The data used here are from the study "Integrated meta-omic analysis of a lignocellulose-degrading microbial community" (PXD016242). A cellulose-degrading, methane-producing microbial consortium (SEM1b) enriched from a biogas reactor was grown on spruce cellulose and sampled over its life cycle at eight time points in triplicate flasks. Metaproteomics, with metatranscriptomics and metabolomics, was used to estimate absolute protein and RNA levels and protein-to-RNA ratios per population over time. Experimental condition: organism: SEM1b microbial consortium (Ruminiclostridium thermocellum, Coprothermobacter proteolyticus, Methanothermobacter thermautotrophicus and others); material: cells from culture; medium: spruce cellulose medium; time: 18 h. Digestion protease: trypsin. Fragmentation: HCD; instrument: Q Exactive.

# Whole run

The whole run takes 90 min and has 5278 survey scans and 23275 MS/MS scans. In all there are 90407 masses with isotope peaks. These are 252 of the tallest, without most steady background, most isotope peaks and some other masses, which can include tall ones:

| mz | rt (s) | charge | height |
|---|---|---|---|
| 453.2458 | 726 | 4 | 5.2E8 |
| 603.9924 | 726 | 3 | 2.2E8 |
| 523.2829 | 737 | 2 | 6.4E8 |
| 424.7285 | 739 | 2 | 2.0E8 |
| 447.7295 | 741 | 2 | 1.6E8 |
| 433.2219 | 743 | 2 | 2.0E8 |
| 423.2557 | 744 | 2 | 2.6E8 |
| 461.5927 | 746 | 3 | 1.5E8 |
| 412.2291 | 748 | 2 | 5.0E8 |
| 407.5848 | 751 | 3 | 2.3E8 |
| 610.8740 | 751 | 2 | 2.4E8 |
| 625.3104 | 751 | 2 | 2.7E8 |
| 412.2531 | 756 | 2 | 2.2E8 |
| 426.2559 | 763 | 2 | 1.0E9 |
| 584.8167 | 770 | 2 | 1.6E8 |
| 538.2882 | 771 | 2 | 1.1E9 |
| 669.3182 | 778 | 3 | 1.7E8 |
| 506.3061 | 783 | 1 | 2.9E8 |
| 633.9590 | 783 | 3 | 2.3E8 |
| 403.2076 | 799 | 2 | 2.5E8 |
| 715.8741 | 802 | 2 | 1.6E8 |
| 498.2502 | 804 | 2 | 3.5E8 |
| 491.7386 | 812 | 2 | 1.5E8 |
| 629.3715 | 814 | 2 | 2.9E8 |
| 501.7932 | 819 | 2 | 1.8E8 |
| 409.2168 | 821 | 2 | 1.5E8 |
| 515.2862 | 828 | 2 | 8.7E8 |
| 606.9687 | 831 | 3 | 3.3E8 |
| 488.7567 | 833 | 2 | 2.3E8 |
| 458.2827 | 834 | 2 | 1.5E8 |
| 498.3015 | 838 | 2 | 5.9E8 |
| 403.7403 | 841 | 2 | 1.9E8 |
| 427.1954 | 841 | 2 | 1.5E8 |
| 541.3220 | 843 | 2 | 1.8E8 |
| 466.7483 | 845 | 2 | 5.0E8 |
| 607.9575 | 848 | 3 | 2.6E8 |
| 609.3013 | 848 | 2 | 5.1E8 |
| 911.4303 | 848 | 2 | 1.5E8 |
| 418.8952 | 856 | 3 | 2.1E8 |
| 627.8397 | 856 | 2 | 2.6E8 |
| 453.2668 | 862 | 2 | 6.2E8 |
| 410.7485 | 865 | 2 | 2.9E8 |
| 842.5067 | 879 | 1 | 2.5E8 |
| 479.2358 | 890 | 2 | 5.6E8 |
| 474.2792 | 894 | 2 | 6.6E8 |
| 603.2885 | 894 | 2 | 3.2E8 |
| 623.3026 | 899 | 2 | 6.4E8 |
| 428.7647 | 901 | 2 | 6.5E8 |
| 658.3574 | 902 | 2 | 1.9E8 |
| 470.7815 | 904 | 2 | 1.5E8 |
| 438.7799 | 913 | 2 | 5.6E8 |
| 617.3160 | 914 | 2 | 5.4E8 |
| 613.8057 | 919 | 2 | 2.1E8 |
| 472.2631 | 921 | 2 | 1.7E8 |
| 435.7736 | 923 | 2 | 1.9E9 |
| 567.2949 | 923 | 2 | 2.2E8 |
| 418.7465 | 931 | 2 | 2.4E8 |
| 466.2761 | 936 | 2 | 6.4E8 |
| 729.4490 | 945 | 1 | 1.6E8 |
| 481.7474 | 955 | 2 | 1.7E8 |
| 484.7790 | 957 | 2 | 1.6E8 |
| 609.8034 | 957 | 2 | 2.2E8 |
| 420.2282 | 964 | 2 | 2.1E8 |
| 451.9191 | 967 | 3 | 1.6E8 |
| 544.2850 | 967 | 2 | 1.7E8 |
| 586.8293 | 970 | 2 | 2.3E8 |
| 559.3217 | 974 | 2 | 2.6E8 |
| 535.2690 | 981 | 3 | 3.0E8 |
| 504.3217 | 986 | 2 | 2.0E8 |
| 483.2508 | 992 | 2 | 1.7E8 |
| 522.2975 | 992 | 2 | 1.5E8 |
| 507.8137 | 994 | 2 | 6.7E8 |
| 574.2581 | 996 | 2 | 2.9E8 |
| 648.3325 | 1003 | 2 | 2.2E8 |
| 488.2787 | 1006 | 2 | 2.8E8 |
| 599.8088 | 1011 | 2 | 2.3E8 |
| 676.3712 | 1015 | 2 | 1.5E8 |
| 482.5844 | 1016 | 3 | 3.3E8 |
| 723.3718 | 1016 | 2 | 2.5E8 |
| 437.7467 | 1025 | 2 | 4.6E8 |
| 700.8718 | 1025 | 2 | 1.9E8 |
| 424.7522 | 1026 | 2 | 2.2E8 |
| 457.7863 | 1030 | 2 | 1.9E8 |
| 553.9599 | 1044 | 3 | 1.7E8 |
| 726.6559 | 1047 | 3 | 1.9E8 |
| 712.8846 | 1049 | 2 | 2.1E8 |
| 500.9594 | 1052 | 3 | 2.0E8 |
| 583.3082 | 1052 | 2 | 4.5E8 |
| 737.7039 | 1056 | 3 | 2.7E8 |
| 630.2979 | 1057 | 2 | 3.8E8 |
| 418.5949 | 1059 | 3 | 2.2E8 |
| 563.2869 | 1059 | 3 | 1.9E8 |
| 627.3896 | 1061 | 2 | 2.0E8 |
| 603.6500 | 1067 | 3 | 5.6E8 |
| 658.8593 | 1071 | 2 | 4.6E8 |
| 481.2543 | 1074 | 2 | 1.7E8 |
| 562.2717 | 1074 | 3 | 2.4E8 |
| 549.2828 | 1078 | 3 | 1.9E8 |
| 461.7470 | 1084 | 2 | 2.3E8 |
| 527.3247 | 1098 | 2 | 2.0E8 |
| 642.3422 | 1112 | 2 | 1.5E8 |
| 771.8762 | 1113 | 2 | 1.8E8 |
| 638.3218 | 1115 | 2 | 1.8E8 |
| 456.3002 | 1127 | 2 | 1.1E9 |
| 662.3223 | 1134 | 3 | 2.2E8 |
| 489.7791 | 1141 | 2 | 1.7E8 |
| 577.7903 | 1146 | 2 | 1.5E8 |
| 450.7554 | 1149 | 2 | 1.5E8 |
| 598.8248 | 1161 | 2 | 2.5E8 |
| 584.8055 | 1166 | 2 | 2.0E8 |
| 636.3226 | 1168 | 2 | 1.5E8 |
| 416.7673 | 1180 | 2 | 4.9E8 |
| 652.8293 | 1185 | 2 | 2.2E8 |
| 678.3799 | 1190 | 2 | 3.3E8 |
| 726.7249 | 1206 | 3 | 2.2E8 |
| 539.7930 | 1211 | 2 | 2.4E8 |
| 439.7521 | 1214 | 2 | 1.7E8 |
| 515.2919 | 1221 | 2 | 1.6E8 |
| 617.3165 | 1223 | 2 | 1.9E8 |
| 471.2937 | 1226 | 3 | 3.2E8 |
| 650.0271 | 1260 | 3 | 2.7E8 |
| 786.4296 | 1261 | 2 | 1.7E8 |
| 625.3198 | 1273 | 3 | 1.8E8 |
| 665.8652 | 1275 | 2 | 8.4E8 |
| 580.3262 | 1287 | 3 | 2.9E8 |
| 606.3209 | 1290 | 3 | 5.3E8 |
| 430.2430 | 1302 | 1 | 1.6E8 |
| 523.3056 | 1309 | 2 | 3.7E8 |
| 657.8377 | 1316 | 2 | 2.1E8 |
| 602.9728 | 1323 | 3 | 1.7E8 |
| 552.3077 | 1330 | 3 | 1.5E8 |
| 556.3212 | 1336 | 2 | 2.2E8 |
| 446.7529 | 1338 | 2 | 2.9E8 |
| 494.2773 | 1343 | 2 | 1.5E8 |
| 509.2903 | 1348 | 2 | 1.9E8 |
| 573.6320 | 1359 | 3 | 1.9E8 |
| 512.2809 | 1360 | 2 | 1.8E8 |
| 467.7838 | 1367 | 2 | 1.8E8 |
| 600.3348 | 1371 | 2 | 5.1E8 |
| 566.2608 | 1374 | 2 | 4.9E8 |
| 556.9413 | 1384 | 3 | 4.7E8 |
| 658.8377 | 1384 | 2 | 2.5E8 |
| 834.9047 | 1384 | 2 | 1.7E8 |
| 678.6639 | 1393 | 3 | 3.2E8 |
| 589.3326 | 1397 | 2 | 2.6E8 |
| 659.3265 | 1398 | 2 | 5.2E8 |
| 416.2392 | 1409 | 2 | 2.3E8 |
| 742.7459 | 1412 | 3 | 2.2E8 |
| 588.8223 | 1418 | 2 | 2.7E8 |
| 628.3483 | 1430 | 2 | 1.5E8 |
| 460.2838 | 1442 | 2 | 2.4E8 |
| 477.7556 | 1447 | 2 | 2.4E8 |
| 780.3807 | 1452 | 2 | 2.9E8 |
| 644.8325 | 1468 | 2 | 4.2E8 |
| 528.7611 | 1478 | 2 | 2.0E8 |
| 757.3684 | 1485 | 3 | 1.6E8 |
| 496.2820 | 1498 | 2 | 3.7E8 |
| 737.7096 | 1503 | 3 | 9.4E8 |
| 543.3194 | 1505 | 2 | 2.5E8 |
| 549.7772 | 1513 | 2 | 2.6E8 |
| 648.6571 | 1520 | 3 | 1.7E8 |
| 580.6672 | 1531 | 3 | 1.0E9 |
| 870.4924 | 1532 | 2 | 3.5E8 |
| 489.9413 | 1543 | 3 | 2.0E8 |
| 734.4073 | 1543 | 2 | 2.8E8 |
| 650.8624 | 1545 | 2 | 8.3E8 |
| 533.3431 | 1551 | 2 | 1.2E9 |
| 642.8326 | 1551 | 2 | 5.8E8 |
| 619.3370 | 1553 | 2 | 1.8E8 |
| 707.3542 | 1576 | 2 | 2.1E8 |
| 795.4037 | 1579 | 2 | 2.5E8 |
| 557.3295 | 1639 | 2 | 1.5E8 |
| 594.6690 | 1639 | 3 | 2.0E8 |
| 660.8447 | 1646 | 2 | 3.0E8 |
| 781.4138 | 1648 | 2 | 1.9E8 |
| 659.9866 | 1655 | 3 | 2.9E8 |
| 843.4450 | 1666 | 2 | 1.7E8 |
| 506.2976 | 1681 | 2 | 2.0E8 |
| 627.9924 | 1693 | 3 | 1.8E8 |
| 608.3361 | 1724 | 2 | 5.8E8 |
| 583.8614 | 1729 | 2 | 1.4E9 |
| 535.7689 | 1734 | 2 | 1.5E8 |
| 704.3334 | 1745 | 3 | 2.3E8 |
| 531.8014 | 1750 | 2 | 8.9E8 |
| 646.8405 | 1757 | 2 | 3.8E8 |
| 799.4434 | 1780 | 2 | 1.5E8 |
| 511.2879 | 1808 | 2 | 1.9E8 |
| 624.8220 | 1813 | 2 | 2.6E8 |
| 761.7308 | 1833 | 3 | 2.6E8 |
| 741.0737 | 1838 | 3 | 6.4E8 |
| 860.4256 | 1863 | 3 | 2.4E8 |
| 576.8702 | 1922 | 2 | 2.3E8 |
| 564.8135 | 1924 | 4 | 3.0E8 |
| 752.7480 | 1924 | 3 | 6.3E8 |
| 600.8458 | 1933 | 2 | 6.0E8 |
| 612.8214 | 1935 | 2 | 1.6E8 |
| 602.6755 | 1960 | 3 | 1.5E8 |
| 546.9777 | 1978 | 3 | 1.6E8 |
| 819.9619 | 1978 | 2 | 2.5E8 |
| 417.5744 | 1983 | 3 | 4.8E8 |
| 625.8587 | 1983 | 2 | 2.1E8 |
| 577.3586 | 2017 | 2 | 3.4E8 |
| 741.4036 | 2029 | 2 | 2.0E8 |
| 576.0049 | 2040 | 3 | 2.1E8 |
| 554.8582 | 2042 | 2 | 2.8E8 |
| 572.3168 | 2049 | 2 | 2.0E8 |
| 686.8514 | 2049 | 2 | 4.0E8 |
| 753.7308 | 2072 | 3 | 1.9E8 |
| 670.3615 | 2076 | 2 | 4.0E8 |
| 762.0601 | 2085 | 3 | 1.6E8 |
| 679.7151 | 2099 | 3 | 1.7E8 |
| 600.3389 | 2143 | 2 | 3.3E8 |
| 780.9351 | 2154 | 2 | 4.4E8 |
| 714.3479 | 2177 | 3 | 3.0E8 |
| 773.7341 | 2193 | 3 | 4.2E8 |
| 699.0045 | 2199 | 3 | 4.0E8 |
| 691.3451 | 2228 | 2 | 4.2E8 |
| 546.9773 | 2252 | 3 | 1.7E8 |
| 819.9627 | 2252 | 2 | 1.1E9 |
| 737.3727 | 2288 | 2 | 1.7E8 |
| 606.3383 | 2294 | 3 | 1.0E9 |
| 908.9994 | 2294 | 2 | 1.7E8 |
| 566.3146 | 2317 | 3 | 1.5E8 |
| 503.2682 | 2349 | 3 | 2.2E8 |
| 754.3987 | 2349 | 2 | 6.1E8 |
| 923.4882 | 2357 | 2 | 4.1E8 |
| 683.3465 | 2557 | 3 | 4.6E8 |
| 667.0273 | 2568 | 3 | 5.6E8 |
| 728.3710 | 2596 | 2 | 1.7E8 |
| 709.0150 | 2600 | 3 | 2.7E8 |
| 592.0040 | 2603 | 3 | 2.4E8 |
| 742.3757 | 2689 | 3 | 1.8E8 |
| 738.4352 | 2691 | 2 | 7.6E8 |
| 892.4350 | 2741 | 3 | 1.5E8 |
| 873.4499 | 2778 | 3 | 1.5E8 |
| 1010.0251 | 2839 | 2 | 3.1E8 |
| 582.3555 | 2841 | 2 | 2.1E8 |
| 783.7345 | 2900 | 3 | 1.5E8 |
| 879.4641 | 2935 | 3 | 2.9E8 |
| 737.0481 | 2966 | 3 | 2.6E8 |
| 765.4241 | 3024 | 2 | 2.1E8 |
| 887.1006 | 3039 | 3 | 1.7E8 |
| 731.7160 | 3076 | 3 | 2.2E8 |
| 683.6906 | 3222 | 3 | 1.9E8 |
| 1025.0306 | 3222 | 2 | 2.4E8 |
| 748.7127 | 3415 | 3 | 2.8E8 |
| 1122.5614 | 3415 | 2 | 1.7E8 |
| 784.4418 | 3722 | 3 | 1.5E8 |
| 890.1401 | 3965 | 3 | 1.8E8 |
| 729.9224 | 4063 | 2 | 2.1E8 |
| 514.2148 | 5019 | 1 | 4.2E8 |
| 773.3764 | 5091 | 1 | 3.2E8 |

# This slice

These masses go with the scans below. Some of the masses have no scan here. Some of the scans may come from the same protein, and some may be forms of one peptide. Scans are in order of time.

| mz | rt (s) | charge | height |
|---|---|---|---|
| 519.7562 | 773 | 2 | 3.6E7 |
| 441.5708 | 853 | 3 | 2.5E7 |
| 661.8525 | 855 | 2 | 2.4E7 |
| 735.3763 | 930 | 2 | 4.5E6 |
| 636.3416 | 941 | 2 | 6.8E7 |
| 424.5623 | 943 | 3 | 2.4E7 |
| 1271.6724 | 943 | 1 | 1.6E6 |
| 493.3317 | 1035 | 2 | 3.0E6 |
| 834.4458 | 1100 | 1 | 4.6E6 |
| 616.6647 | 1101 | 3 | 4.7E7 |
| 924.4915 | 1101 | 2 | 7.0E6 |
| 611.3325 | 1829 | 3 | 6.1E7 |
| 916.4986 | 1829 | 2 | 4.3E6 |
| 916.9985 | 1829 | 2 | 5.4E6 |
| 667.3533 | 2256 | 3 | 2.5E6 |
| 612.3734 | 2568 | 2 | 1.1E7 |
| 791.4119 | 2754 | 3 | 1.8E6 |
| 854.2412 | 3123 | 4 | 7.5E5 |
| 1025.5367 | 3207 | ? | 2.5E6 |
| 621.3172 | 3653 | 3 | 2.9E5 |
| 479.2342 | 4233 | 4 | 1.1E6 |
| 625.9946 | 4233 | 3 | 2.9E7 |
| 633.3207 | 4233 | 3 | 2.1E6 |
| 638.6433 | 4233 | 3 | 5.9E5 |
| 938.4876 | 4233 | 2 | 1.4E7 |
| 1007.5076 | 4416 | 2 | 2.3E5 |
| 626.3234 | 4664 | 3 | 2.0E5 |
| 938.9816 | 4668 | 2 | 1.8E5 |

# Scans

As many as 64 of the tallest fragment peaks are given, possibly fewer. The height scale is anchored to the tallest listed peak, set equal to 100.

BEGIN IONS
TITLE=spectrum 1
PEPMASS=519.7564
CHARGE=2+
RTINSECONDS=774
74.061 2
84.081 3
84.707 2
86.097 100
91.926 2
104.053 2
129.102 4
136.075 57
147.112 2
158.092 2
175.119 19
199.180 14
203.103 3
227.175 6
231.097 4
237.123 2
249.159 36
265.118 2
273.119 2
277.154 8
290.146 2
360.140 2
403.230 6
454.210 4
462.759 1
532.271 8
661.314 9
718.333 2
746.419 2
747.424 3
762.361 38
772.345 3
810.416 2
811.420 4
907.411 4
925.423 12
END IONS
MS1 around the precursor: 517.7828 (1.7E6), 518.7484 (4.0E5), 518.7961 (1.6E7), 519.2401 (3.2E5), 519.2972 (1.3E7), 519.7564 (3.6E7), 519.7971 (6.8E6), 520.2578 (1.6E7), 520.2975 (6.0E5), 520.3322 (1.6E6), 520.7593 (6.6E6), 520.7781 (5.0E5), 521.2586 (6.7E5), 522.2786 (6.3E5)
Possible sequences:
1. IYTEEIDR [0.99]
Ion assignments:
74.061,immonium T
86.097,immonium L/I
136.075,immonium Y
158.092,y1-NH3+
175.119,y1+
203.103,int TE-CO
231.097,int TE
237.123,int YT-CO
249.159,a2+
265.118,int YT
273.119,y2-NH3+
277.154,b2+
290.146,y2+
360.140,int TEE
403.230,y3+
454.210,y7-H2O++
532.271,y4+
661.314,y5+
762.361,y6+
907.411,y7-H2O+
925.423,y7+

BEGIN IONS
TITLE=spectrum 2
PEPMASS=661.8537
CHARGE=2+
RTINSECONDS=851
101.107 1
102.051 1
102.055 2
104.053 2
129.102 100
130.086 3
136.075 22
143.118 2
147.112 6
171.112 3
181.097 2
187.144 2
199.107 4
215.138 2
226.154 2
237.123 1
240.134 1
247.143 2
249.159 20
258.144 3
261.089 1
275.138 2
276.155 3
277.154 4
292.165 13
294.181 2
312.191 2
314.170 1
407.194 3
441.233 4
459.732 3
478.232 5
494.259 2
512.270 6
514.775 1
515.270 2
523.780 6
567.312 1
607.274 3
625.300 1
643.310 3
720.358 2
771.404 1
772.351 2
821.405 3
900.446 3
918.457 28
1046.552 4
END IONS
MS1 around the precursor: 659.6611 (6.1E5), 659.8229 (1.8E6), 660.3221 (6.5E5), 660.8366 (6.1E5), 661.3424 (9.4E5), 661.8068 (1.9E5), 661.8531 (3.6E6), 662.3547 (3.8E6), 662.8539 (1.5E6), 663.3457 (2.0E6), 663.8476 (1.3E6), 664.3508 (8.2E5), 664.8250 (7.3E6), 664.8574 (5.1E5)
Possible sequences:
1. IYKPTIEAMEK [0.99]
Ion assignments:
101.107,immonium K
102.055,immonium E
104.053,immonium M
129.102,y1-H2O+
130.086,y1-NH3+
136.075,immonium Y
147.112,y1+
171.112,int PT-CO
181.097,int PT-H2O
187.144,int TI-CO
199.107,int PT
215.138,int TI
226.154,int KP
249.159,a2+
258.144,y2-H2O+
261.089,int ME
276.155,y2+
277.154,b2+
292.165,int YK
294.181,int PTI-H2O
312.191,int PTI
314.170,int IEA
407.194,y3+
441.233,int PTIE
459.732,y8++
478.232,y4+
512.270,int PTIEA
514.775,y9-H2O++
515.270,b9-H2O++
523.780,y9++
607.274,y5+
643.310,int PTIEAM
720.358,y6+
821.405,y7+
900.446,y8-H2O+
918.457,y8+
1046.552,y9+

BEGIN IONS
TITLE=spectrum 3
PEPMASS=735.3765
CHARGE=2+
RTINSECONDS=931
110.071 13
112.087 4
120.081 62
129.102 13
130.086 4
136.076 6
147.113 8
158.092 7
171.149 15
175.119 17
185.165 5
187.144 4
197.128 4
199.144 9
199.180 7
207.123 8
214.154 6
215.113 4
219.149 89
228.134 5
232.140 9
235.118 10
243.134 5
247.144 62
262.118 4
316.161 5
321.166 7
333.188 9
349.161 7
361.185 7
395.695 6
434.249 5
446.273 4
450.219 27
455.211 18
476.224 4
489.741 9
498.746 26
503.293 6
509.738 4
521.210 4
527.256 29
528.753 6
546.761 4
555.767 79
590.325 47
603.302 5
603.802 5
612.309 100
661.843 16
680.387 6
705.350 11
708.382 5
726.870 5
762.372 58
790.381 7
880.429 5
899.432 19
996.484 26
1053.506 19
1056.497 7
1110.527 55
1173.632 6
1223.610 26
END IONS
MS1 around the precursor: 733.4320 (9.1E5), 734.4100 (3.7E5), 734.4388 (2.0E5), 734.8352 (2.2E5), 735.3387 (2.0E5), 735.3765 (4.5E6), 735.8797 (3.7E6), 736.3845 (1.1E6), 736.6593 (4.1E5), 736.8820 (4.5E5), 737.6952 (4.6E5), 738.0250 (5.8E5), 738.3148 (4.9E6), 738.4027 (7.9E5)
Possible sequences: unidentified

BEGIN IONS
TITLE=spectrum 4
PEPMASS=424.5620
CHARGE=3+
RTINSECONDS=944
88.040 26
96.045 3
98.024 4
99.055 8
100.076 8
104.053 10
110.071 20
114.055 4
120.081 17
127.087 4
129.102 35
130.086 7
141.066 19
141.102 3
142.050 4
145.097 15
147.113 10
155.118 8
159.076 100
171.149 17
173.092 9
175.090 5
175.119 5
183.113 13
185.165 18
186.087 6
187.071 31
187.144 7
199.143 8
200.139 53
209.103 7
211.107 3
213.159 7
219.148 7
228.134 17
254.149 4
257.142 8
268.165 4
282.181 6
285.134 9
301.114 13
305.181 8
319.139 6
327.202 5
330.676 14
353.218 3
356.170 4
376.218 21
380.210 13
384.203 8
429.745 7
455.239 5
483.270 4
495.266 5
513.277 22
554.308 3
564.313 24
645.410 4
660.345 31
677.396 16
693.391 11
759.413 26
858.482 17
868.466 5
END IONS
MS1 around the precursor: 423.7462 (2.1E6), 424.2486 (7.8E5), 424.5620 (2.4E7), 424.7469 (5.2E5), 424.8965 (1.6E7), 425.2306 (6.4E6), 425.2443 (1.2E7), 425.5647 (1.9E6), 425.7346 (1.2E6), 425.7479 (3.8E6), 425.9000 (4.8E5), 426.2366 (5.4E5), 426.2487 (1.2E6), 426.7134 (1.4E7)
Possible sequences:
1. DANIVVFHAGTK [0.99]
Ion assignments:
88.040,a1+
110.071,immonium H
120.081,immonium F
129.102,y1-H2O+
130.086,y1-NH3+
147.113,y1+
159.076,a2+
171.149,int VV-CO
185.165,int IV-CO
186.087,int AN
187.071,b2+
199.143,int VV
200.139,int NI-CO
209.103,int HA
213.159,int IV
228.134,int NI
257.142,y5++
285.134,int FH
301.114,b3+
305.181,y3+
327.202,int NIV
330.676,y6++
356.170,int FHA
376.218,y4+
380.210,y7++
384.203,int VFH
429.745,y8++
455.239,int VFHA
483.270,int VVFH
660.345,y6+
858.482,y8+

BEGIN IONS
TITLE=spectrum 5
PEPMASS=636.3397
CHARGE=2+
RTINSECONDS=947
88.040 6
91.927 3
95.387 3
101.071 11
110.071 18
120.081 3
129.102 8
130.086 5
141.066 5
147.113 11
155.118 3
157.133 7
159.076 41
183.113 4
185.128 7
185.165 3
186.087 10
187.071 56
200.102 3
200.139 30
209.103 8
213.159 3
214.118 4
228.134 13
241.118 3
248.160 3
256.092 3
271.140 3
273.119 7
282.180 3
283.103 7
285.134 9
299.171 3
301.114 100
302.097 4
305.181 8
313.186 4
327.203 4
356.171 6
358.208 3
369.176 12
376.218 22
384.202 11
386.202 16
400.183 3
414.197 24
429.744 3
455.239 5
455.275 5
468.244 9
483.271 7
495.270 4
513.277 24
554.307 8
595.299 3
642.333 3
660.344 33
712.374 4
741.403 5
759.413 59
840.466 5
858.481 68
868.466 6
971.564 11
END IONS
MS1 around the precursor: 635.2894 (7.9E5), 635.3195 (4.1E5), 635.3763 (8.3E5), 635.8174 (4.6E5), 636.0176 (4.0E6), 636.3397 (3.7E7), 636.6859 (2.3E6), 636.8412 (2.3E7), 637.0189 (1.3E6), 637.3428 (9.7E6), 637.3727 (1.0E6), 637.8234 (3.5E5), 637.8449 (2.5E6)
The same neutral mass as scan 4, in a different charge state and at about the same time. Recurring here: that scan's b2+, b3+, y1+, y3+, y4+, y6+, y8+ and y8++.
Possible sequences:
1. DANIVVFHAGTK [0.99]
Ion assignments:
88.040,a1+
110.071,immonium H
120.081,immonium F
129.102,y1-H2O+
130.086,y1-NH3+
147.113,y1+
159.076,a2+
185.165,int IV-CO
186.087,int AN
187.071,b2+
200.139,int NI-CO
209.103,int HA
213.159,int IV
228.134,int NI
248.160,y2+
273.119,a3+
283.103,b3-H2O+
285.134,int FH
299.171,int ANI
301.114,b3+
305.181,y3+
327.203,int NIV
356.171,int FHA
358.208,y4-H2O+
376.218,y4+
384.202,int VFH
386.202,a4+
414.197,b4+
429.744,y8++
455.239,int VFHA
483.271,int VVFH
495.270,y5-H2O+
642.333,y6-H2O+
660.344,y6+
840.466,y8-H2O+
858.481,y8+
971.564,y9+

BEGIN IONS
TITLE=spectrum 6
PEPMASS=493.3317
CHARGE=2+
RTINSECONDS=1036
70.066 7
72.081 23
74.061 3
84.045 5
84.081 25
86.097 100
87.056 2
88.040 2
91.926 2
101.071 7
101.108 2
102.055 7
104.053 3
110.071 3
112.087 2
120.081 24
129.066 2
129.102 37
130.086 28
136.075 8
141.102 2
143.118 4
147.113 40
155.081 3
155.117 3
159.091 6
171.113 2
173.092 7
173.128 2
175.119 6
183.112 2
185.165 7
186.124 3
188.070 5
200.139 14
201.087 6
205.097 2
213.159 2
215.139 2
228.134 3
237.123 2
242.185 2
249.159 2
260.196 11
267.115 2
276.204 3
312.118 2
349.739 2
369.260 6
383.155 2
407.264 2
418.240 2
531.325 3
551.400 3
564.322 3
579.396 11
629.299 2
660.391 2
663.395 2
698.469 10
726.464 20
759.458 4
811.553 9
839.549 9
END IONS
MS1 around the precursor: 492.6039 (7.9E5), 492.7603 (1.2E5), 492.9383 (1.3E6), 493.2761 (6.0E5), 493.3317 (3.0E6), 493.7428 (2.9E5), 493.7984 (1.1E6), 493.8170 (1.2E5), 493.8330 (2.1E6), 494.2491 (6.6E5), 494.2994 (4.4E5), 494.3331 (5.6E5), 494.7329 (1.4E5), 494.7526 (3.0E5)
Possible sequences:
1. IVRPIFLK [0.99]
Ion assignments:
70.066,immonium P
72.081,immonium V
84.081,immonium K-NH3
86.097,immonium L/I
101.108,immonium K
112.087,immonium R-NH3
120.081,immonium F
129.102,y1-H2O+
130.086,y1-NH3+
147.113,y1+
185.165,a2+
213.159,b2+
242.185,y2-H2O+
260.196,y2+
369.260,b3+
407.264,y3+
551.400,a5+
579.396,b5+
698.469,a6+
726.464,b6+
811.553,a7+
839.549,b7+

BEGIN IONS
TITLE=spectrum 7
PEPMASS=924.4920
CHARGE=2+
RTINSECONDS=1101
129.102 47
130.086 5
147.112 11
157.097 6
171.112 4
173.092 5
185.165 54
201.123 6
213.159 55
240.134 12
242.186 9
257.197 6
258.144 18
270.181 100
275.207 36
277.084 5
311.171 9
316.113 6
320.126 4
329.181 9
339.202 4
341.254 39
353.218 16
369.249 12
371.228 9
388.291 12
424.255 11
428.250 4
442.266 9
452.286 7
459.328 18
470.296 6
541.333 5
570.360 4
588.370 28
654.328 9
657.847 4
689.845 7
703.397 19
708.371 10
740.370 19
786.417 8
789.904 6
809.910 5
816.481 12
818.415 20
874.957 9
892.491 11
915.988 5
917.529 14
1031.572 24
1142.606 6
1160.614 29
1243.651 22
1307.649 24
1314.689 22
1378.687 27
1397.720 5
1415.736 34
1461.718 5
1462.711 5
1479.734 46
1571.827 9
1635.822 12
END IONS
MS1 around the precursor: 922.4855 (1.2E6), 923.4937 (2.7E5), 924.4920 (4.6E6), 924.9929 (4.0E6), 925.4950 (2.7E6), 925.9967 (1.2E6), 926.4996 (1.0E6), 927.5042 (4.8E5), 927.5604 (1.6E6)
Possible sequences:
1. VLGVTAM(ox)ENTLDEAIKK [0.99]
Ion assignments:
129.102,y1-H2O+
130.086,y1-NH3+
147.112,y1+
157.097,int GV
171.112,int LG
173.092,int TA
185.165,a2+
201.123,int VT
213.159,b2+
240.134,int GVT-H2O
242.186,a3+
257.197,y2-H2O+
258.144,int GVT
270.181,b3+
275.207,y2+
277.084,int M(ox)E
311.171,int NTL-H2O
316.113,int DEA
320.126,int TAM(ox)
329.181,int NTL
341.254,a4+
369.249,b4+
371.228,int LGVT
388.291,y3+
442.266,int EAIK
452.286,b5-H2O+
459.328,y4+
470.296,b5+
541.333,b6+
570.360,y5-H2O+
588.370,y5+
654.328,y11++
657.847,y12-CH4SO++
689.845,y12++
703.397,y6+
708.371,y13-CH4SO++
740.370,y13++
786.417,y15-CH4SO++
789.904,y14++
816.481,y7+
818.415,y15++
874.957,y16++
892.491,p-CH4SO++
917.529,y8+
1031.572,y9+
1142.606,y10-H2O+
1160.614,y10+
1243.651,y11-CH4SO+
1307.649,y11+
1314.689,y12-CH4SO+
1378.687,y12+
1415.736,y13-CH4SO+
1461.718,y13-H2O+
1462.711,y13-NH3+
1479.734,y13+
1571.827,y15-CH4SO+
1635.822,y15+

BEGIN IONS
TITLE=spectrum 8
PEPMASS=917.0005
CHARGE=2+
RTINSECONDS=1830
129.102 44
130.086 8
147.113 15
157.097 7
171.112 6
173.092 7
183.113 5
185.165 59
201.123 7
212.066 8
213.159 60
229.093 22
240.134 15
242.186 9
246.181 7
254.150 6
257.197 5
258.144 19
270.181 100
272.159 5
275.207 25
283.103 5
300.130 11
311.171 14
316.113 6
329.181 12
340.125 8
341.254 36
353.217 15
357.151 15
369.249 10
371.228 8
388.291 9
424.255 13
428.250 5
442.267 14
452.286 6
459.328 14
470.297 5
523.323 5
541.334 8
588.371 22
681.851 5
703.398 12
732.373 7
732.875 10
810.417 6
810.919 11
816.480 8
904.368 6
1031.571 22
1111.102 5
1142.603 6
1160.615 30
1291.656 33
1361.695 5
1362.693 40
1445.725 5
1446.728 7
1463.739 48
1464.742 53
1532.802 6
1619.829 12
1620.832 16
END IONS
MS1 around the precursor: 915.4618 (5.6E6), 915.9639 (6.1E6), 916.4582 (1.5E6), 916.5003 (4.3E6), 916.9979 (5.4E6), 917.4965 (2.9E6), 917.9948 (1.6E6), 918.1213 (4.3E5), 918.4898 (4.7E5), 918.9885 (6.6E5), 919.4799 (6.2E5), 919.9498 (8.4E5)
Possible sequences:
1. VLGVTAMENTLDEAIKK at M+1 [0.99]
Ion assignments:
129.102,y1-H2O+
130.086,y1-NH3+
147.113,y1+
157.097,int GV
171.112,int LG
173.092,int TA
183.113,int VT-H2O
185.165,a2+
201.123,int VT
213.159,b2+
240.134,int GVT-H2O
242.186,a3+
254.150,int VTA-H2O
257.197,y2-H2O+
258.144,int GVT
270.181,b3+
272.159,int VTA
275.207,y2+
311.171,int NTL-H2O
316.113,int DEA
329.181,int NTL
341.254,a4+
369.249,b4+
371.228,int LGVT
388.291,y3+
442.267,int EAIK
452.286,b5-H2O+
459.328,y4+
470.297,b5+
523.323,b6-H2O+
541.334,b6+
588.371,y5+
681.851,y12++
703.398,y6+
732.373,y13++
732.875,y13++ isotope
810.417,y15++
810.919,y15++ isotope
816.480,y7+
1031.571,y9+
1142.603,y10-H2O+
1160.615,y10+
1291.656,y11+
1362.693,y12+
1445.725,y13-H2O+
1446.728,y13-H2O+ isotope
1463.739,y13+
1464.742,y13+ isotope
1619.829,y15+
1620.832,y15+ isotope

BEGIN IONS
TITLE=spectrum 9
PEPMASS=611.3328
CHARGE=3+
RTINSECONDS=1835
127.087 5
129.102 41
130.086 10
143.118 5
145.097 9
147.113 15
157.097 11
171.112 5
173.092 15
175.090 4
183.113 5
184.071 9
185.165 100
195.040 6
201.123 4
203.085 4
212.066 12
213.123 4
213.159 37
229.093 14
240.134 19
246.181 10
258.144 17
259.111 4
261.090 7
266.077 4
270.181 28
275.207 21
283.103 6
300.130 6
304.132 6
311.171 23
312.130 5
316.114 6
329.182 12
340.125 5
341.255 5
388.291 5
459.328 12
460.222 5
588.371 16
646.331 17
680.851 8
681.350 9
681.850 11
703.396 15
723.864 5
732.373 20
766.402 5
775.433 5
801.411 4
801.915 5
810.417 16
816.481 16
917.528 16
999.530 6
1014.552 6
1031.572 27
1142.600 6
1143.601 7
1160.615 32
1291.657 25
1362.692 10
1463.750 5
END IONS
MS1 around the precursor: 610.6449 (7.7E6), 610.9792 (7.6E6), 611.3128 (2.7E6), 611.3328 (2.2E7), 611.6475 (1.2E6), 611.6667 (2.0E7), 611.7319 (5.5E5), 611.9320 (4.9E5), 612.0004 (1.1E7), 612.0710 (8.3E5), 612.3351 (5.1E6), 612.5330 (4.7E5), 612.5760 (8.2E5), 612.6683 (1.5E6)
Against scan 7, this peptide measures about 15.99 Da lighter. The peaks in common include that scan's y3+, y4+, y5+, y6+, y7+, y8+, y9+ and y10+. Shifted by that mass, divided by the ion's charge: that scan's y11+ to 1291.657, y11++ to 646.331, y12+ to 1362.692, y12++ to 681.850, y13+ to 1463.750.
Possible sequences:
1. VLGVTAMENTLDEAIKK [0.99]
Ion assignments:
129.102,y1-H2O+
130.086,y1-NH3+
143.118,int LG-CO
145.097,int TA-CO
147.113,y1+
157.097,int GV
171.112,int LG
173.092,int TA
175.090,int AM-CO
183.113,int VT-H2O
185.165,a2+
201.123,int VT
203.085,int AM
213.159,b2+
240.134,int GVT-H2O
258.144,int GVT
261.090,int ME
270.181,b3+
275.207,y2+
304.132,int TAM
311.171,int NTL-H2O
316.114,int DEA
329.182,int NTL
388.291,y3+
459.328,y4+
588.371,y5+
646.331,y11++
681.850,y12++
703.396,y6+
723.864,y13-NH3++
732.373,y13++
801.411,b8+
810.417,y15++
816.481,y7+
917.528,y8+
1014.552,y9-NH3+
1031.572,y9+
1142.600,y10-H2O+
1143.601,y10-H2O+ isotope
1160.615,y10+
1291.657,y11+
1362.692,y12+
1463.750,y13+

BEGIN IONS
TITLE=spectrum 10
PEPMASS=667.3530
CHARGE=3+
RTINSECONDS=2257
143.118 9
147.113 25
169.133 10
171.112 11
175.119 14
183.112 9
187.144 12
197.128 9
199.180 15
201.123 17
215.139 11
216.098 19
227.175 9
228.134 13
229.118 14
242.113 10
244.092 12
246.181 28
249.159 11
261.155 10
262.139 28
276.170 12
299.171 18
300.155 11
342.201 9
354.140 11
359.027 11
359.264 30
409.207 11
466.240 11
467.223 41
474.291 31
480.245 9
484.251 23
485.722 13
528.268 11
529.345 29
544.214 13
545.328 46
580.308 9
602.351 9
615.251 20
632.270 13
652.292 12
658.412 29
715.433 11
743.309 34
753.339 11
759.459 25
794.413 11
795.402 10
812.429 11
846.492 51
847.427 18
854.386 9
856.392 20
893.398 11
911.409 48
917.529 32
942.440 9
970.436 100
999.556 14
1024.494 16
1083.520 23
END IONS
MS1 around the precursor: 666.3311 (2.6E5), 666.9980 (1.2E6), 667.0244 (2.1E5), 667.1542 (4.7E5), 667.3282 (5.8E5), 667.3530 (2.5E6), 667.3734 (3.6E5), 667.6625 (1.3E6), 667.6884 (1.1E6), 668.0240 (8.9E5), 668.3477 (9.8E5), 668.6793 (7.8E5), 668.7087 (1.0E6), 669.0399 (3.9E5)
Possible sequences: no reliable match

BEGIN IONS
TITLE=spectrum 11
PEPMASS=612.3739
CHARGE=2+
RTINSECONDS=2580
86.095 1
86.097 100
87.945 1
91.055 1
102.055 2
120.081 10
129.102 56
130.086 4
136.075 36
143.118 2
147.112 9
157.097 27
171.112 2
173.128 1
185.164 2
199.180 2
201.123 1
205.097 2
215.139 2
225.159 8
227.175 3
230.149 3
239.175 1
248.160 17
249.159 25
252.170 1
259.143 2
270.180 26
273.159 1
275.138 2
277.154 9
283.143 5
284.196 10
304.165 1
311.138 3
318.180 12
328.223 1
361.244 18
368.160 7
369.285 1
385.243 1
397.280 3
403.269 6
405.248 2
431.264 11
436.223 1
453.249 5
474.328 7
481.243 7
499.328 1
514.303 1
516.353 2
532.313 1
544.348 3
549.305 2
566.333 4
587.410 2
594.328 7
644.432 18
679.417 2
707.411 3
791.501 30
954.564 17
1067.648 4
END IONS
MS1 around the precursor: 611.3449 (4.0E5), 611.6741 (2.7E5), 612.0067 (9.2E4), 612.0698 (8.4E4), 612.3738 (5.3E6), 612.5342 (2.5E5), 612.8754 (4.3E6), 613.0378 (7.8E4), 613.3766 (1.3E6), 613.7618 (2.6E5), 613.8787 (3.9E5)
Possible sequences:
1. GVLYFGLIITK [0.99]
Ion assignments:
86.097,immonium L/I
120.081,immonium F
129.102,a2+
130.086,y1-NH3+
136.075,immonium Y
143.118,int GL-CO
147.112,y1+
157.097,b2+
171.112,int GL
199.180,int LI-CO
205.097,int FG
215.139,int IT
227.175,int LI
230.149,y2-H2O+
248.160,y2+
249.159,int LY-CO
252.170,b3-H2O+
270.180,b3+
277.154,int LY
283.143,int YF-CO
284.196,int GLI
311.138,int YF
318.180,int FGL
328.223,int IIT
361.244,y3+
368.160,int YFG
397.280,int GLII
431.264,int FGLI
474.328,y4+
481.243,int LYFG
587.410,y5+
644.432,y6+
791.501,y7+
954.564,y8+
1067.648,y9+

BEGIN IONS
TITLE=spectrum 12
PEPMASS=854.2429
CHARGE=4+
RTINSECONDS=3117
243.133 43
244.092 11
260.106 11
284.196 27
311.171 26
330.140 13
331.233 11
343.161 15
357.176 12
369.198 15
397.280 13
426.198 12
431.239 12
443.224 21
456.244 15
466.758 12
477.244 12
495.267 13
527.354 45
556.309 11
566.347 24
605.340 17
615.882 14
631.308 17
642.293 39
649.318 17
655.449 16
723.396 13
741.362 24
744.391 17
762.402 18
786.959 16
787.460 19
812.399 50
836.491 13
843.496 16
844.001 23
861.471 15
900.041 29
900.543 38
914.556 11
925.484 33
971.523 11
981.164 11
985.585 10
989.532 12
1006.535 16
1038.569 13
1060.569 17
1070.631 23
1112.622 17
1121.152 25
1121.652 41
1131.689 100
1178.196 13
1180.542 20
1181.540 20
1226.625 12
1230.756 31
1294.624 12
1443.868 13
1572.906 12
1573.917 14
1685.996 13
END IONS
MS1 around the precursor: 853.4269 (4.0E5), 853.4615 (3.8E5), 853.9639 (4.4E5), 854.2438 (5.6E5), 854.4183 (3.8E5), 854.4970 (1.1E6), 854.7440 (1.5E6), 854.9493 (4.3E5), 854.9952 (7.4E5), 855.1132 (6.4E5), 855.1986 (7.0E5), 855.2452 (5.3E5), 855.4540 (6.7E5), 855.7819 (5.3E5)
Possible sequences:
1. IETGTFLVAGAITGGNILLENVVPEHLKPVIAK [0.99]
Ion assignments:
243.133,b2+
244.092,int EN
284.196,int LVA
330.140,int TGGN
331.233,y3+
343.161,int ENV
357.176,int LEN
456.244,int LENV
477.244,int PEHL
527.354,y5+
566.347,y10++
605.340,int PEHLK
615.882,y11++
631.308,b6-H2O+
649.318,b6+
655.449,y6+
744.391,b7-H2O+
762.402,b7+
786.959,y14++
787.460,y14++ isotope
843.496,y15++
844.001,y15++ isotope
861.471,b8+
900.041,y16++
900.543,y16++ isotope
971.523,b10-H2O+
989.532,b10+
1060.569,b11+
1070.631,y20++
1121.152,y21++
1121.652,y21++ isotope
1131.689,y10+
1230.756,y11+
1443.868,y13+
1572.906,y14+
1573.917,y14+ isotope
1685.996,y15+
Likely co-fragmented peptide: NPVLEGILLDGSEGMLIAVGTDGHR [z=3] - b3+ 311.171, y3+ 369.198, y6+ 642.293, y7+ 741.362, y8+ 812.399, b8+ 836.491, y9+ 925.484, y10+ 1038.569, y12+ 1226.625

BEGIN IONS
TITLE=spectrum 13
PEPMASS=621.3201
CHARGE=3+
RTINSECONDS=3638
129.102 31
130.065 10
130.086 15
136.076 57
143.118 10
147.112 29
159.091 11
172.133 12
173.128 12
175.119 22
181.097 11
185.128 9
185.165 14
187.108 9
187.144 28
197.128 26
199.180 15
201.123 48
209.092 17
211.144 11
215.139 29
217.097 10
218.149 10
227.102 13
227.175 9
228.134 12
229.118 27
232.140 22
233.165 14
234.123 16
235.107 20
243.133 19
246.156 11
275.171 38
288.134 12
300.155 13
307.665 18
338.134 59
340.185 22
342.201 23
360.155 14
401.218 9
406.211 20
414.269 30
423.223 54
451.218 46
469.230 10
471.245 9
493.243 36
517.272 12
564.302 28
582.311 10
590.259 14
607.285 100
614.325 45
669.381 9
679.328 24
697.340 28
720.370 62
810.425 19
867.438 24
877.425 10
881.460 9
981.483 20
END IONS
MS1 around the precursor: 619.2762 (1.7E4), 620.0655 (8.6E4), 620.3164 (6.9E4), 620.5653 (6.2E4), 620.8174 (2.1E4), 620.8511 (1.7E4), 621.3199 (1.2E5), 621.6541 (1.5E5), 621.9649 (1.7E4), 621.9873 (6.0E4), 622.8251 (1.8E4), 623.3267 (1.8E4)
Possible sequences:
1. EPEIIDLANFLNSMGAK [0.99]
Ion assignments:
129.102,y1-H2O+
130.086,y1-NH3+
147.112,y1+
185.128,int LA
199.180,int II-CO
201.123,y2-NH3+
209.092,b2-H2O+
215.139,int EI-CO
218.149,y2+
227.102,b2+
227.175,int II
228.134,int LN
229.118,int ID
243.133,int EI
275.171,y3+
300.155,int DLA
338.134,b3-H2O+
340.185,int PEI
342.201,int IID
406.211,y4+
451.218,b4-H2O+
469.230,b4+
471.245,int EIID
493.243,y5+
564.302,b5-H2O+
582.311,b5+
590.259,y6-NH3+
607.285,y6+
679.328,b6-H2O+
697.340,b6+
720.370,y7+
810.425,b7+
867.438,y8+
881.460,b8+
981.483,y9+

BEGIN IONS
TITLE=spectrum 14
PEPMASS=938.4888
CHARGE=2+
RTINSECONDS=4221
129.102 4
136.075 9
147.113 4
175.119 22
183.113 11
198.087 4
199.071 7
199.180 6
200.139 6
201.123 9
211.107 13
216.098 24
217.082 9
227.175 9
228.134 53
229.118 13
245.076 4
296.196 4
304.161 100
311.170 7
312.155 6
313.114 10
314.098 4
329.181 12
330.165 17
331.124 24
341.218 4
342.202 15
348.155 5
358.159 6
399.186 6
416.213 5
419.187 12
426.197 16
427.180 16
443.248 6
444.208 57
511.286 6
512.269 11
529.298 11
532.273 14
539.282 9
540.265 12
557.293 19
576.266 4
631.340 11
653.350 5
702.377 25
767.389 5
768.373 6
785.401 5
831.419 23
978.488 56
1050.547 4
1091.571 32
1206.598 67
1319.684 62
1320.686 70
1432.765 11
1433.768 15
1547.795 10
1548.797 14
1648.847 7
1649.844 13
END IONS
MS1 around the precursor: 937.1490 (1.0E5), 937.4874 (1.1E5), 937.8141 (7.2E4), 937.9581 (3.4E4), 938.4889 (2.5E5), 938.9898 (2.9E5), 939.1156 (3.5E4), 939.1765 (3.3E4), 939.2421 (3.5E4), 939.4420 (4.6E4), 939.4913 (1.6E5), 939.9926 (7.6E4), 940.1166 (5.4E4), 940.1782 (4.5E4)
Possible sequences:
1. LNTDIIDIFEAVIDER [0.98]
Ion assignments:
175.119,y1+
198.087,int NT-H2O
199.071,int TD-H2O
199.180,int II-CO
200.139,a2+
201.123,int DI-CO
211.107,b2-NH3+
216.098,int NT
217.082,int TD
227.175,int II
228.134,b2+
229.118,int DI
245.076,int DE
304.161,y2+
311.170,b3-H2O+
312.155,b3-NH3+
313.114,int NTD-H2O
329.181,b3+
330.165,int TDI
331.124,int NTD
342.202,int DII
348.155,int FEA
358.159,int IDE
416.213,a4+
419.187,y3+
426.197,b4-H2O+
427.180,b4-NH3+
443.248,int TDII
444.208,b4+
529.298,a5+
532.273,y4+
539.282,b5-H2O+
540.265,b5-NH3+
557.293,b5+
631.340,y5+
653.350,b6-NH3+
702.377,y6+
767.389,b7-H2O+
768.373,b7-NH3+
785.401,b7+
831.419,y7+
978.488,y8+
1091.571,y9+
1206.598,y10+
1319.684,y11+
1320.686,y11+ isotope
1432.765,y12+
1433.768,y12+ isotope
1547.795,y13+
1548.797,y13+ isotope
1648.847,y14+
1649.844,y14+ isotope

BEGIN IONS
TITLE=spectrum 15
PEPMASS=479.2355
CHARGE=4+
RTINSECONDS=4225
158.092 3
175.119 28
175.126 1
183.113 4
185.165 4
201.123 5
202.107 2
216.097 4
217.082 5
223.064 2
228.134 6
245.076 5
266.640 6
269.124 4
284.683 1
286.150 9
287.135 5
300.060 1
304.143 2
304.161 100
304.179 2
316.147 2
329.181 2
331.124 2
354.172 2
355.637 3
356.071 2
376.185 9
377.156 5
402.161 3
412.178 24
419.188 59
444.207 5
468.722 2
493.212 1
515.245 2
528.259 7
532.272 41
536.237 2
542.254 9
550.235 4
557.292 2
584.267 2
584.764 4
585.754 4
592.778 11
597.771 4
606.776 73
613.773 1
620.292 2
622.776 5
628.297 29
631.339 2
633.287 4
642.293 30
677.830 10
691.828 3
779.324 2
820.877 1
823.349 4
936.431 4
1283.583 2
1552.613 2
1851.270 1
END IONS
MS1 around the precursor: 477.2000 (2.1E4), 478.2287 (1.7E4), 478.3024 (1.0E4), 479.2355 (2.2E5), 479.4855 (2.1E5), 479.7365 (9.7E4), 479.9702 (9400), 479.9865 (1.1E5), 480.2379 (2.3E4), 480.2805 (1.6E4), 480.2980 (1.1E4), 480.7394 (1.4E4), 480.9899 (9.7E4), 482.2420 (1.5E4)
Against scan 14, the neutral mass is about 37.95 Da heavier. Shared peaks include that scan's b3+, b4+, b5+, y1+, y2+, y3+, y4+ and y5+. Moved by the same mass: scan 14's b7+ to 823.349.
Possible sequences:
1. LNTDIIDIFEAVIDER with a calcium ion in place of two protons (+37.947 Da); the site is not settled [0.90]
Ion assignments:
158.092,y1-NH3+
175.119,y1+
216.097,int NT
217.082,int TD
228.134,b2+
245.076,int DE
266.640,y4++
286.150,y2-H2O+
287.135,y2-NH3+
304.161,y2+
329.181,b3+
331.124,int NTD
402.161,y3-NH3+
419.188,y3+
444.207,b4+
515.245,y4-NH3+
532.272,y4+
557.292,b5+
613.773,y10-H2O++
622.776,y10++
631.339,y5+
823.349,b7+
936.431,b8+
1283.583,b11+

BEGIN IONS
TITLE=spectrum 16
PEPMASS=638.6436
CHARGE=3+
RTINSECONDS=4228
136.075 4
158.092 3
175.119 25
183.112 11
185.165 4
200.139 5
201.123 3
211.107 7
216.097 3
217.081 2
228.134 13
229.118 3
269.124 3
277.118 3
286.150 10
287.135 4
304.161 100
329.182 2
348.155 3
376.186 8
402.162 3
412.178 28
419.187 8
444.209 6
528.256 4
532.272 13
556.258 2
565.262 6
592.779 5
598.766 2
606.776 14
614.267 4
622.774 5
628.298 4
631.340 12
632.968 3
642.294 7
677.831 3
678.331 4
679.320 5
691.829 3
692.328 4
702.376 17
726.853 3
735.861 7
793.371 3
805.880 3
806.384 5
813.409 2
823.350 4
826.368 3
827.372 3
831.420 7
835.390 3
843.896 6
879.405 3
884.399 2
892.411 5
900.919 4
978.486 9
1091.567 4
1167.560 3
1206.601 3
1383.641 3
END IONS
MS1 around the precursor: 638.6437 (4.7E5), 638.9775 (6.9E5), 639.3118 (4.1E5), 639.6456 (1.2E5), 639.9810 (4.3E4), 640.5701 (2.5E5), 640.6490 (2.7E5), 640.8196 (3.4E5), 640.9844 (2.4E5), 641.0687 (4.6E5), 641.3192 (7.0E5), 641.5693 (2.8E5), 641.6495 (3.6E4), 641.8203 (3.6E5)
The same neutral mass as scan 15, at another charge and at about the same time. Shared peaks include that scan's b4+, b7+, y1+, y2+, y3+, y4+, y5+ and y10++.
Possible sequences:
1. LNTDIIDIFEAVIDER with a calcium ion in place of two protons (+37.947 Da); the site is not settled [0.90]
Ion assignments:
158.092,y1-NH3+
175.119,y1+
200.139,a2+
201.123,int DI-CO
211.107,b2-NH3+
216.097,int NT
217.081,int TD
228.134,b2+
229.118,int DI
277.118,int FE
286.150,y2-H2O+
287.135,y2-NH3+
304.161,y2+
329.182,b3+
348.155,int FEA
402.162,y3-NH3+
419.187,y3+
444.209,b4+
532.272,y4+
614.267,y10-NH3++
622.774,y10++
631.340,y5+
632.968,p-NH3+++
679.320,y11++
702.376,y6+
726.853,y12-H2O++
735.861,y12++
793.371,y13++
813.409,y7-H2O+
823.350,b7+
831.420,y7+
835.390,y14-NH3++
843.896,y14++
892.411,y15-NH3++
900.919,y15++
978.486,y8+
1091.567,y9+

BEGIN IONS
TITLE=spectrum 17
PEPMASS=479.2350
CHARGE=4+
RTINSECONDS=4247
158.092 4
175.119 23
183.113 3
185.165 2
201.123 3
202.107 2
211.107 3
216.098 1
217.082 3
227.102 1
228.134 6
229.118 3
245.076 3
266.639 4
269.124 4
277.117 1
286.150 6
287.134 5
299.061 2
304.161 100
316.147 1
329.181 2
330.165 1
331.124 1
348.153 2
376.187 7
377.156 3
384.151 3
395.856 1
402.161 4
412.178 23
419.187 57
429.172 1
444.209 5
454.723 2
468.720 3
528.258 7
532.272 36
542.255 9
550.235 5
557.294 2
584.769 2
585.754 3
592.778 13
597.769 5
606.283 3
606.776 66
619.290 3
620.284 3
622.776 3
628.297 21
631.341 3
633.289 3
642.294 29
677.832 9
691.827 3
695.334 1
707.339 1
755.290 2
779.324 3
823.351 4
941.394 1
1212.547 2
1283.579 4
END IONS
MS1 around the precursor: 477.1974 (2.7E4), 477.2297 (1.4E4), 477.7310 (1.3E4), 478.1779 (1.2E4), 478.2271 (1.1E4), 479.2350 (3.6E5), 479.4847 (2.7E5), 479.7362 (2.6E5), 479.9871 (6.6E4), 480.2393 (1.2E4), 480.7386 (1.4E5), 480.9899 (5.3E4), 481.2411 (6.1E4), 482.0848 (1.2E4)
Same neutral mass as scan 16, in a different charge state and at about the same time. Shared peaks include that scan's b4+, b7+, y1+, y2+, y3+, y4+, y5+ and y10++.
Possible sequences:
1. LNTDIIDIFEAVIDER plus a calcium ion in place of two protons (+37.947 Da), site not determined [0.90]
Ion assignments:
158.092,y1-NH3+
175.119,y1+
201.123,int DI-CO
211.107,b2-NH3+
216.098,int NT
217.082,int TD
228.134,b2+
229.118,int DI
245.076,int DE
266.639,y4++
277.117,int FE
286.150,y2-H2O+
287.134,y2-NH3+
304.161,y2+
329.181,b3+
330.165,int TDI
331.124,int NTD
348.153,int FEA
402.161,y3-NH3+
419.187,y3+
444.209,b4+
532.272,y4+
557.294,b5+
622.776,y10++
631.341,y5+
823.351,b7+
1212.547,b10+
1283.579,b11+

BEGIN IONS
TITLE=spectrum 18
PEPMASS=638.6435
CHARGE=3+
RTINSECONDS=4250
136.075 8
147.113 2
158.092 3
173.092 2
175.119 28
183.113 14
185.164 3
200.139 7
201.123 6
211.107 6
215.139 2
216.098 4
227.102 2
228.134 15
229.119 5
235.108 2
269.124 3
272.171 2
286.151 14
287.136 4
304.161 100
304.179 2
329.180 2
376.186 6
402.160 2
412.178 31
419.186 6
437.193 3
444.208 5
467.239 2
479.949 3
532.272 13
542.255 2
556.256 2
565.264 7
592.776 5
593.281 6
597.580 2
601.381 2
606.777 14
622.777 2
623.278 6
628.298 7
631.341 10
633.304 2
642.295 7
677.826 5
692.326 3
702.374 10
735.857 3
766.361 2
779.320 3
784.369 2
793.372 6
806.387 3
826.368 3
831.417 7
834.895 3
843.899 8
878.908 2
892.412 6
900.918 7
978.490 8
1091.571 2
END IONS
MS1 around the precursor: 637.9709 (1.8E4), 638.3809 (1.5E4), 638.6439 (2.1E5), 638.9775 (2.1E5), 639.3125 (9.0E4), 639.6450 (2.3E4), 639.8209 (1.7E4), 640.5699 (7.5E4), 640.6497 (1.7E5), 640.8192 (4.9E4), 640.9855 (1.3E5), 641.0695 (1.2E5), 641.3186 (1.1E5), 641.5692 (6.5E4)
The same precursor as scan 16 and at about the same time. The peaks in common include scan 16's y7+, y8+, y9+, y10++, y12++, y13++, y14++ and y15++.
Possible sequences:
1. LNTDIIDIFEAVIDER, carrying a calcium ion in place of two protons (+37.947 Da) at an undetermined site [0.90]
Ion assignments:
158.092,y1-NH3+
175.119,y1+
200.139,a2+
201.123,int DI-CO
211.107,b2-NH3+
216.098,int NT
228.134,b2+
229.119,int DI
286.151,y2-H2O+
287.136,y2-NH3+
304.161,y2+
329.180,b3+
402.160,y3-NH3+
419.186,y3+
444.208,b4+
532.272,y4+
622.777,y10++
631.341,y5+
702.374,y6+
735.857,y12++
784.369,y13-H2O++
793.372,y13++
831.417,y7+
834.895,y14-H2O++
843.899,y14++
892.412,y15-NH3++
900.918,y15++
978.490,y8+
1091.571,y9+

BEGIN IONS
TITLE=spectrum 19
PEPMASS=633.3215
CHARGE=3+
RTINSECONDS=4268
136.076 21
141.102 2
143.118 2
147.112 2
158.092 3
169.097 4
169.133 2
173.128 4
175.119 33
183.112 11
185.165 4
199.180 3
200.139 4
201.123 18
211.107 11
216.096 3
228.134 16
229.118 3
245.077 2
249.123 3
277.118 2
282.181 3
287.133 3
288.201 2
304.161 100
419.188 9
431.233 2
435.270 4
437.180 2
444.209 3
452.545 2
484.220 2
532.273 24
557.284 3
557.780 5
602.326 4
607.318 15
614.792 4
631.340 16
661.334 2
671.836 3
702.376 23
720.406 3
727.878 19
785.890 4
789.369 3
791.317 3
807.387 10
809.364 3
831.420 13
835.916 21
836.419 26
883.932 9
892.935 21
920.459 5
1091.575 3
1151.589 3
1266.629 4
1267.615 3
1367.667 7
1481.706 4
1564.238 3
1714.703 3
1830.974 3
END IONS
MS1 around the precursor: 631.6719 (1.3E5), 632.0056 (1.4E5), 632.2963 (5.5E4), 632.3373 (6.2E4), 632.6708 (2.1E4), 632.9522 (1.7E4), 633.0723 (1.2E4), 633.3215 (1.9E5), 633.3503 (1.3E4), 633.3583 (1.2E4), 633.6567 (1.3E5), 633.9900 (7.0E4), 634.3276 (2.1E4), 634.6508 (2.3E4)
Compared with scan 14, the neutral mass is about 21.98 Da heavier. Shared peaks include scan 14's y1+, y2+, y3+, y4+, y5+, y6+, y7+ and y9+. Moved by the same mass: scan 14's b7+ to 807.387.
Possible sequences:
1. LNTDIIDIFEAVIDER, carrying a sodium ion in place of a proton (+21.982 Da) at an undetermined site [0.90]
Ion assignments:
158.092,y1-NH3+
175.119,y1+
200.139,a2+
201.123,int DI-CO
211.107,b2-NH3+
216.096,int NT
228.134,b2+
229.118,int DI
245.077,int DE
249.123,int FE-CO
277.118,int FE
287.133,y2-NH3+
304.161,y2+
419.188,y3+
444.209,b4+
532.273,y4+
614.792,y10++
631.340,y5+
702.376,y6+
727.878,y12++
789.369,b7-H2O+
807.387,b7+
831.420,y7+
835.916,y14++
836.419,y14++ isotope
883.932,y15-H2O++
892.935,y15++
1091.575,y9+
1267.615,b11+

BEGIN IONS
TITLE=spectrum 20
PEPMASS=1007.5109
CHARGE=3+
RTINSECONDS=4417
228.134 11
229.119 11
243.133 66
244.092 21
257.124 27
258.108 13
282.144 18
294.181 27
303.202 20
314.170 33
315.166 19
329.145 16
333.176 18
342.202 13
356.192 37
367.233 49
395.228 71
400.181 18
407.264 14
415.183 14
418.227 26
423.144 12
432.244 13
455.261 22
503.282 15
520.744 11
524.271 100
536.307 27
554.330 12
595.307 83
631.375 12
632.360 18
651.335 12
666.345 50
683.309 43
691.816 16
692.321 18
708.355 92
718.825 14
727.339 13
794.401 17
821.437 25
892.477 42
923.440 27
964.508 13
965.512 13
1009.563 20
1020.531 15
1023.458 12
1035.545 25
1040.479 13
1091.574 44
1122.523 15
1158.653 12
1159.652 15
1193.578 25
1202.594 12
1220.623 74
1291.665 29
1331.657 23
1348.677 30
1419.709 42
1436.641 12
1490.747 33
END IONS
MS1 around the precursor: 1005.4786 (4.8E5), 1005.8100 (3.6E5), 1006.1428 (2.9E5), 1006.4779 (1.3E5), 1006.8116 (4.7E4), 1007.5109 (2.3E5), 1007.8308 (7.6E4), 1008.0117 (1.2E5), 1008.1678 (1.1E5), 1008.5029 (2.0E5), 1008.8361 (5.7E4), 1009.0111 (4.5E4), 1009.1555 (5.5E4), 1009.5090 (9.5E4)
Possible sequences: no reliable match

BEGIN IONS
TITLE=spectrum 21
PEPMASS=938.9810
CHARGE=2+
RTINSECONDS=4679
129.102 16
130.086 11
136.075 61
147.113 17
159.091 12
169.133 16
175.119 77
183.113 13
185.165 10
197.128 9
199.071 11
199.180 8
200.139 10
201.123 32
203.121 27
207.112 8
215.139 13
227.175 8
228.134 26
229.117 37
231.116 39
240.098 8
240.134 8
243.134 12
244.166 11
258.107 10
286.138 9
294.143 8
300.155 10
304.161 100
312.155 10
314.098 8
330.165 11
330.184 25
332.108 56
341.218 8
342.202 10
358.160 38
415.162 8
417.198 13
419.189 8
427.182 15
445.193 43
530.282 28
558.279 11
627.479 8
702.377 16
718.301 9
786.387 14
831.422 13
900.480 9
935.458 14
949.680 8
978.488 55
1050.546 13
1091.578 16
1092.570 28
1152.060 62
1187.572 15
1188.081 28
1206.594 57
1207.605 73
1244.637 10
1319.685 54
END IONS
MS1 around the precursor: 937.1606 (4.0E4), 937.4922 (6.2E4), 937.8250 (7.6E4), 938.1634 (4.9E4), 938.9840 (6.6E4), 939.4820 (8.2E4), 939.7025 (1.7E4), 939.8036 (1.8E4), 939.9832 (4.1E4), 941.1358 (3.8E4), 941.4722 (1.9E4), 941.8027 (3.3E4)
Against scan 14, this peptide measures about 0.98 Da heavier. The peaks in common include scan 14's y2+, y3+, y6+, y7+, y8+, y9+, y10+ and y11+. Shifted by that mass: that scan's b2+ to 229.117, b3+ to 330.165, b4+ to 445.193, b5+ to 558.279, b7+ to 786.387.
Possible sequences:
1. LN(deam)TDIIDIFEAVIDER [0.98]
Ion assignments:
175.119,y1+
201.123,a2+
229.117,b2+
300.155,int EAV
304.161,y2+
312.155,b3-H2O+
314.098,int N(deam)TD-H2O
330.165,b3+
332.108,int N(deam)TD
342.202,int DII
358.160,int IDE
417.198,a4+
419.189,y3+
427.182,b4-H2O+
445.193,b4+
530.282,a5+
558.279,b5+
702.377,y6+
786.387,b7+
831.422,y7+
978.488,y8+
1091.578,y9+
1206.594,y10+
1207.605,y10+ isotope
1319.685,y11+

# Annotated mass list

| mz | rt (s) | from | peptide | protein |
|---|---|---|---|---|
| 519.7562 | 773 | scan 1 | IYTEEIDR | purD |
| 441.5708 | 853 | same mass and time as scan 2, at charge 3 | IYKPTIEAMEK | purD |
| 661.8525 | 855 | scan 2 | IYKPTIEAMEK | purD |
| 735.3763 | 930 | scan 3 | unlabelled | - |
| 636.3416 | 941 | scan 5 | DANIVVFHAGTK | purD |
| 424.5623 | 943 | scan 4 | DANIVVFHAGTK | purD |
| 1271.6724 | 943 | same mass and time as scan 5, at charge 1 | DANIVVFHAGTK | purD |
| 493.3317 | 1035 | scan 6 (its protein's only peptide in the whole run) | IVRPIFLK | Ferredoxin (F4LV52) (rests on one peptide) |
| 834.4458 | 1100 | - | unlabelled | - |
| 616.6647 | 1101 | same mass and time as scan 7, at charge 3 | VLGVTAM(ox)ENTLDEAIKK | purD |
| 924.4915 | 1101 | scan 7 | VLGVTAM(ox)ENTLDEAIKK | purD |
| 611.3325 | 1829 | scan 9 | VLGVTAMENTLDEAIKK | purD |
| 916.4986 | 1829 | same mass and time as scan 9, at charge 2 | VLGVTAMENTLDEAIKK | purD |
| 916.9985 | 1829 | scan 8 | VLGVTAMENTLDEAIKK at M+1 | purD |
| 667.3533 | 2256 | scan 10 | unlabelled | - |
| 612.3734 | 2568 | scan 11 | GVLYFGLIITK | purD |
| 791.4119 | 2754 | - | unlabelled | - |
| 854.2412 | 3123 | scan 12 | IETGTFLVAGAITGGNILLENVVPEHLKPVIAK | murAA |
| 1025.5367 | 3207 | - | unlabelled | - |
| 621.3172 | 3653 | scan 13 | EPEIIDLANFLNSMGAK | murAA |
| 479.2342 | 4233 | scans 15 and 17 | LNTDIIDIFEAVIDER and a calcium ion in place of two protons (+37.947 Da), position not fixed by the fragments | purD |
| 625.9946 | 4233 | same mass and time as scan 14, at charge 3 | LNTDIIDIFEAVIDER | purD |
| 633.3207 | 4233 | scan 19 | LNTDIIDIFEAVIDER, carrying a sodium ion in place of a proton (+21.982 Da) at an undetermined site | purD |
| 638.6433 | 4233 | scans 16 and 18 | LNTDIIDIFEAVIDER plus a calcium ion in place of two protons (+37.947 Da), site not determined | purD |
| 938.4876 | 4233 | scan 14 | LNTDIIDIFEAVIDER | purD |
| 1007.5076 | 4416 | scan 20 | unlabelled | - |
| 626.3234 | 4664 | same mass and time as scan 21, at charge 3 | LN(deam)TDIIDIFEAVIDER | purD |
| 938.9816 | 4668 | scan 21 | LN(deam)TDIIDIFEAVIDER | purD |

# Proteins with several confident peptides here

- Scans 1, 2, 4, 5, 7, 8, 9, 11, 14, 15, 16, 17, 18, 19 and 21: 6 peptides of Phosphoribosylamine--glycine ligase (purD, A3DEU8, Acetivibrio thermocellus). These scans cover residues 236-243, 249-259, 266-276, 300-315, 357-368 and 381-397 of its 419 residues.
- Scans 12 and 13: 2 peptides of UDP-N-acetylglucosamine 1-carboxyvinyltransferase (murAA, F4LR45, Tepidanaerobacter acetatoxydans). These scans cover residues 188-204 and 233-265 of its 416 residues.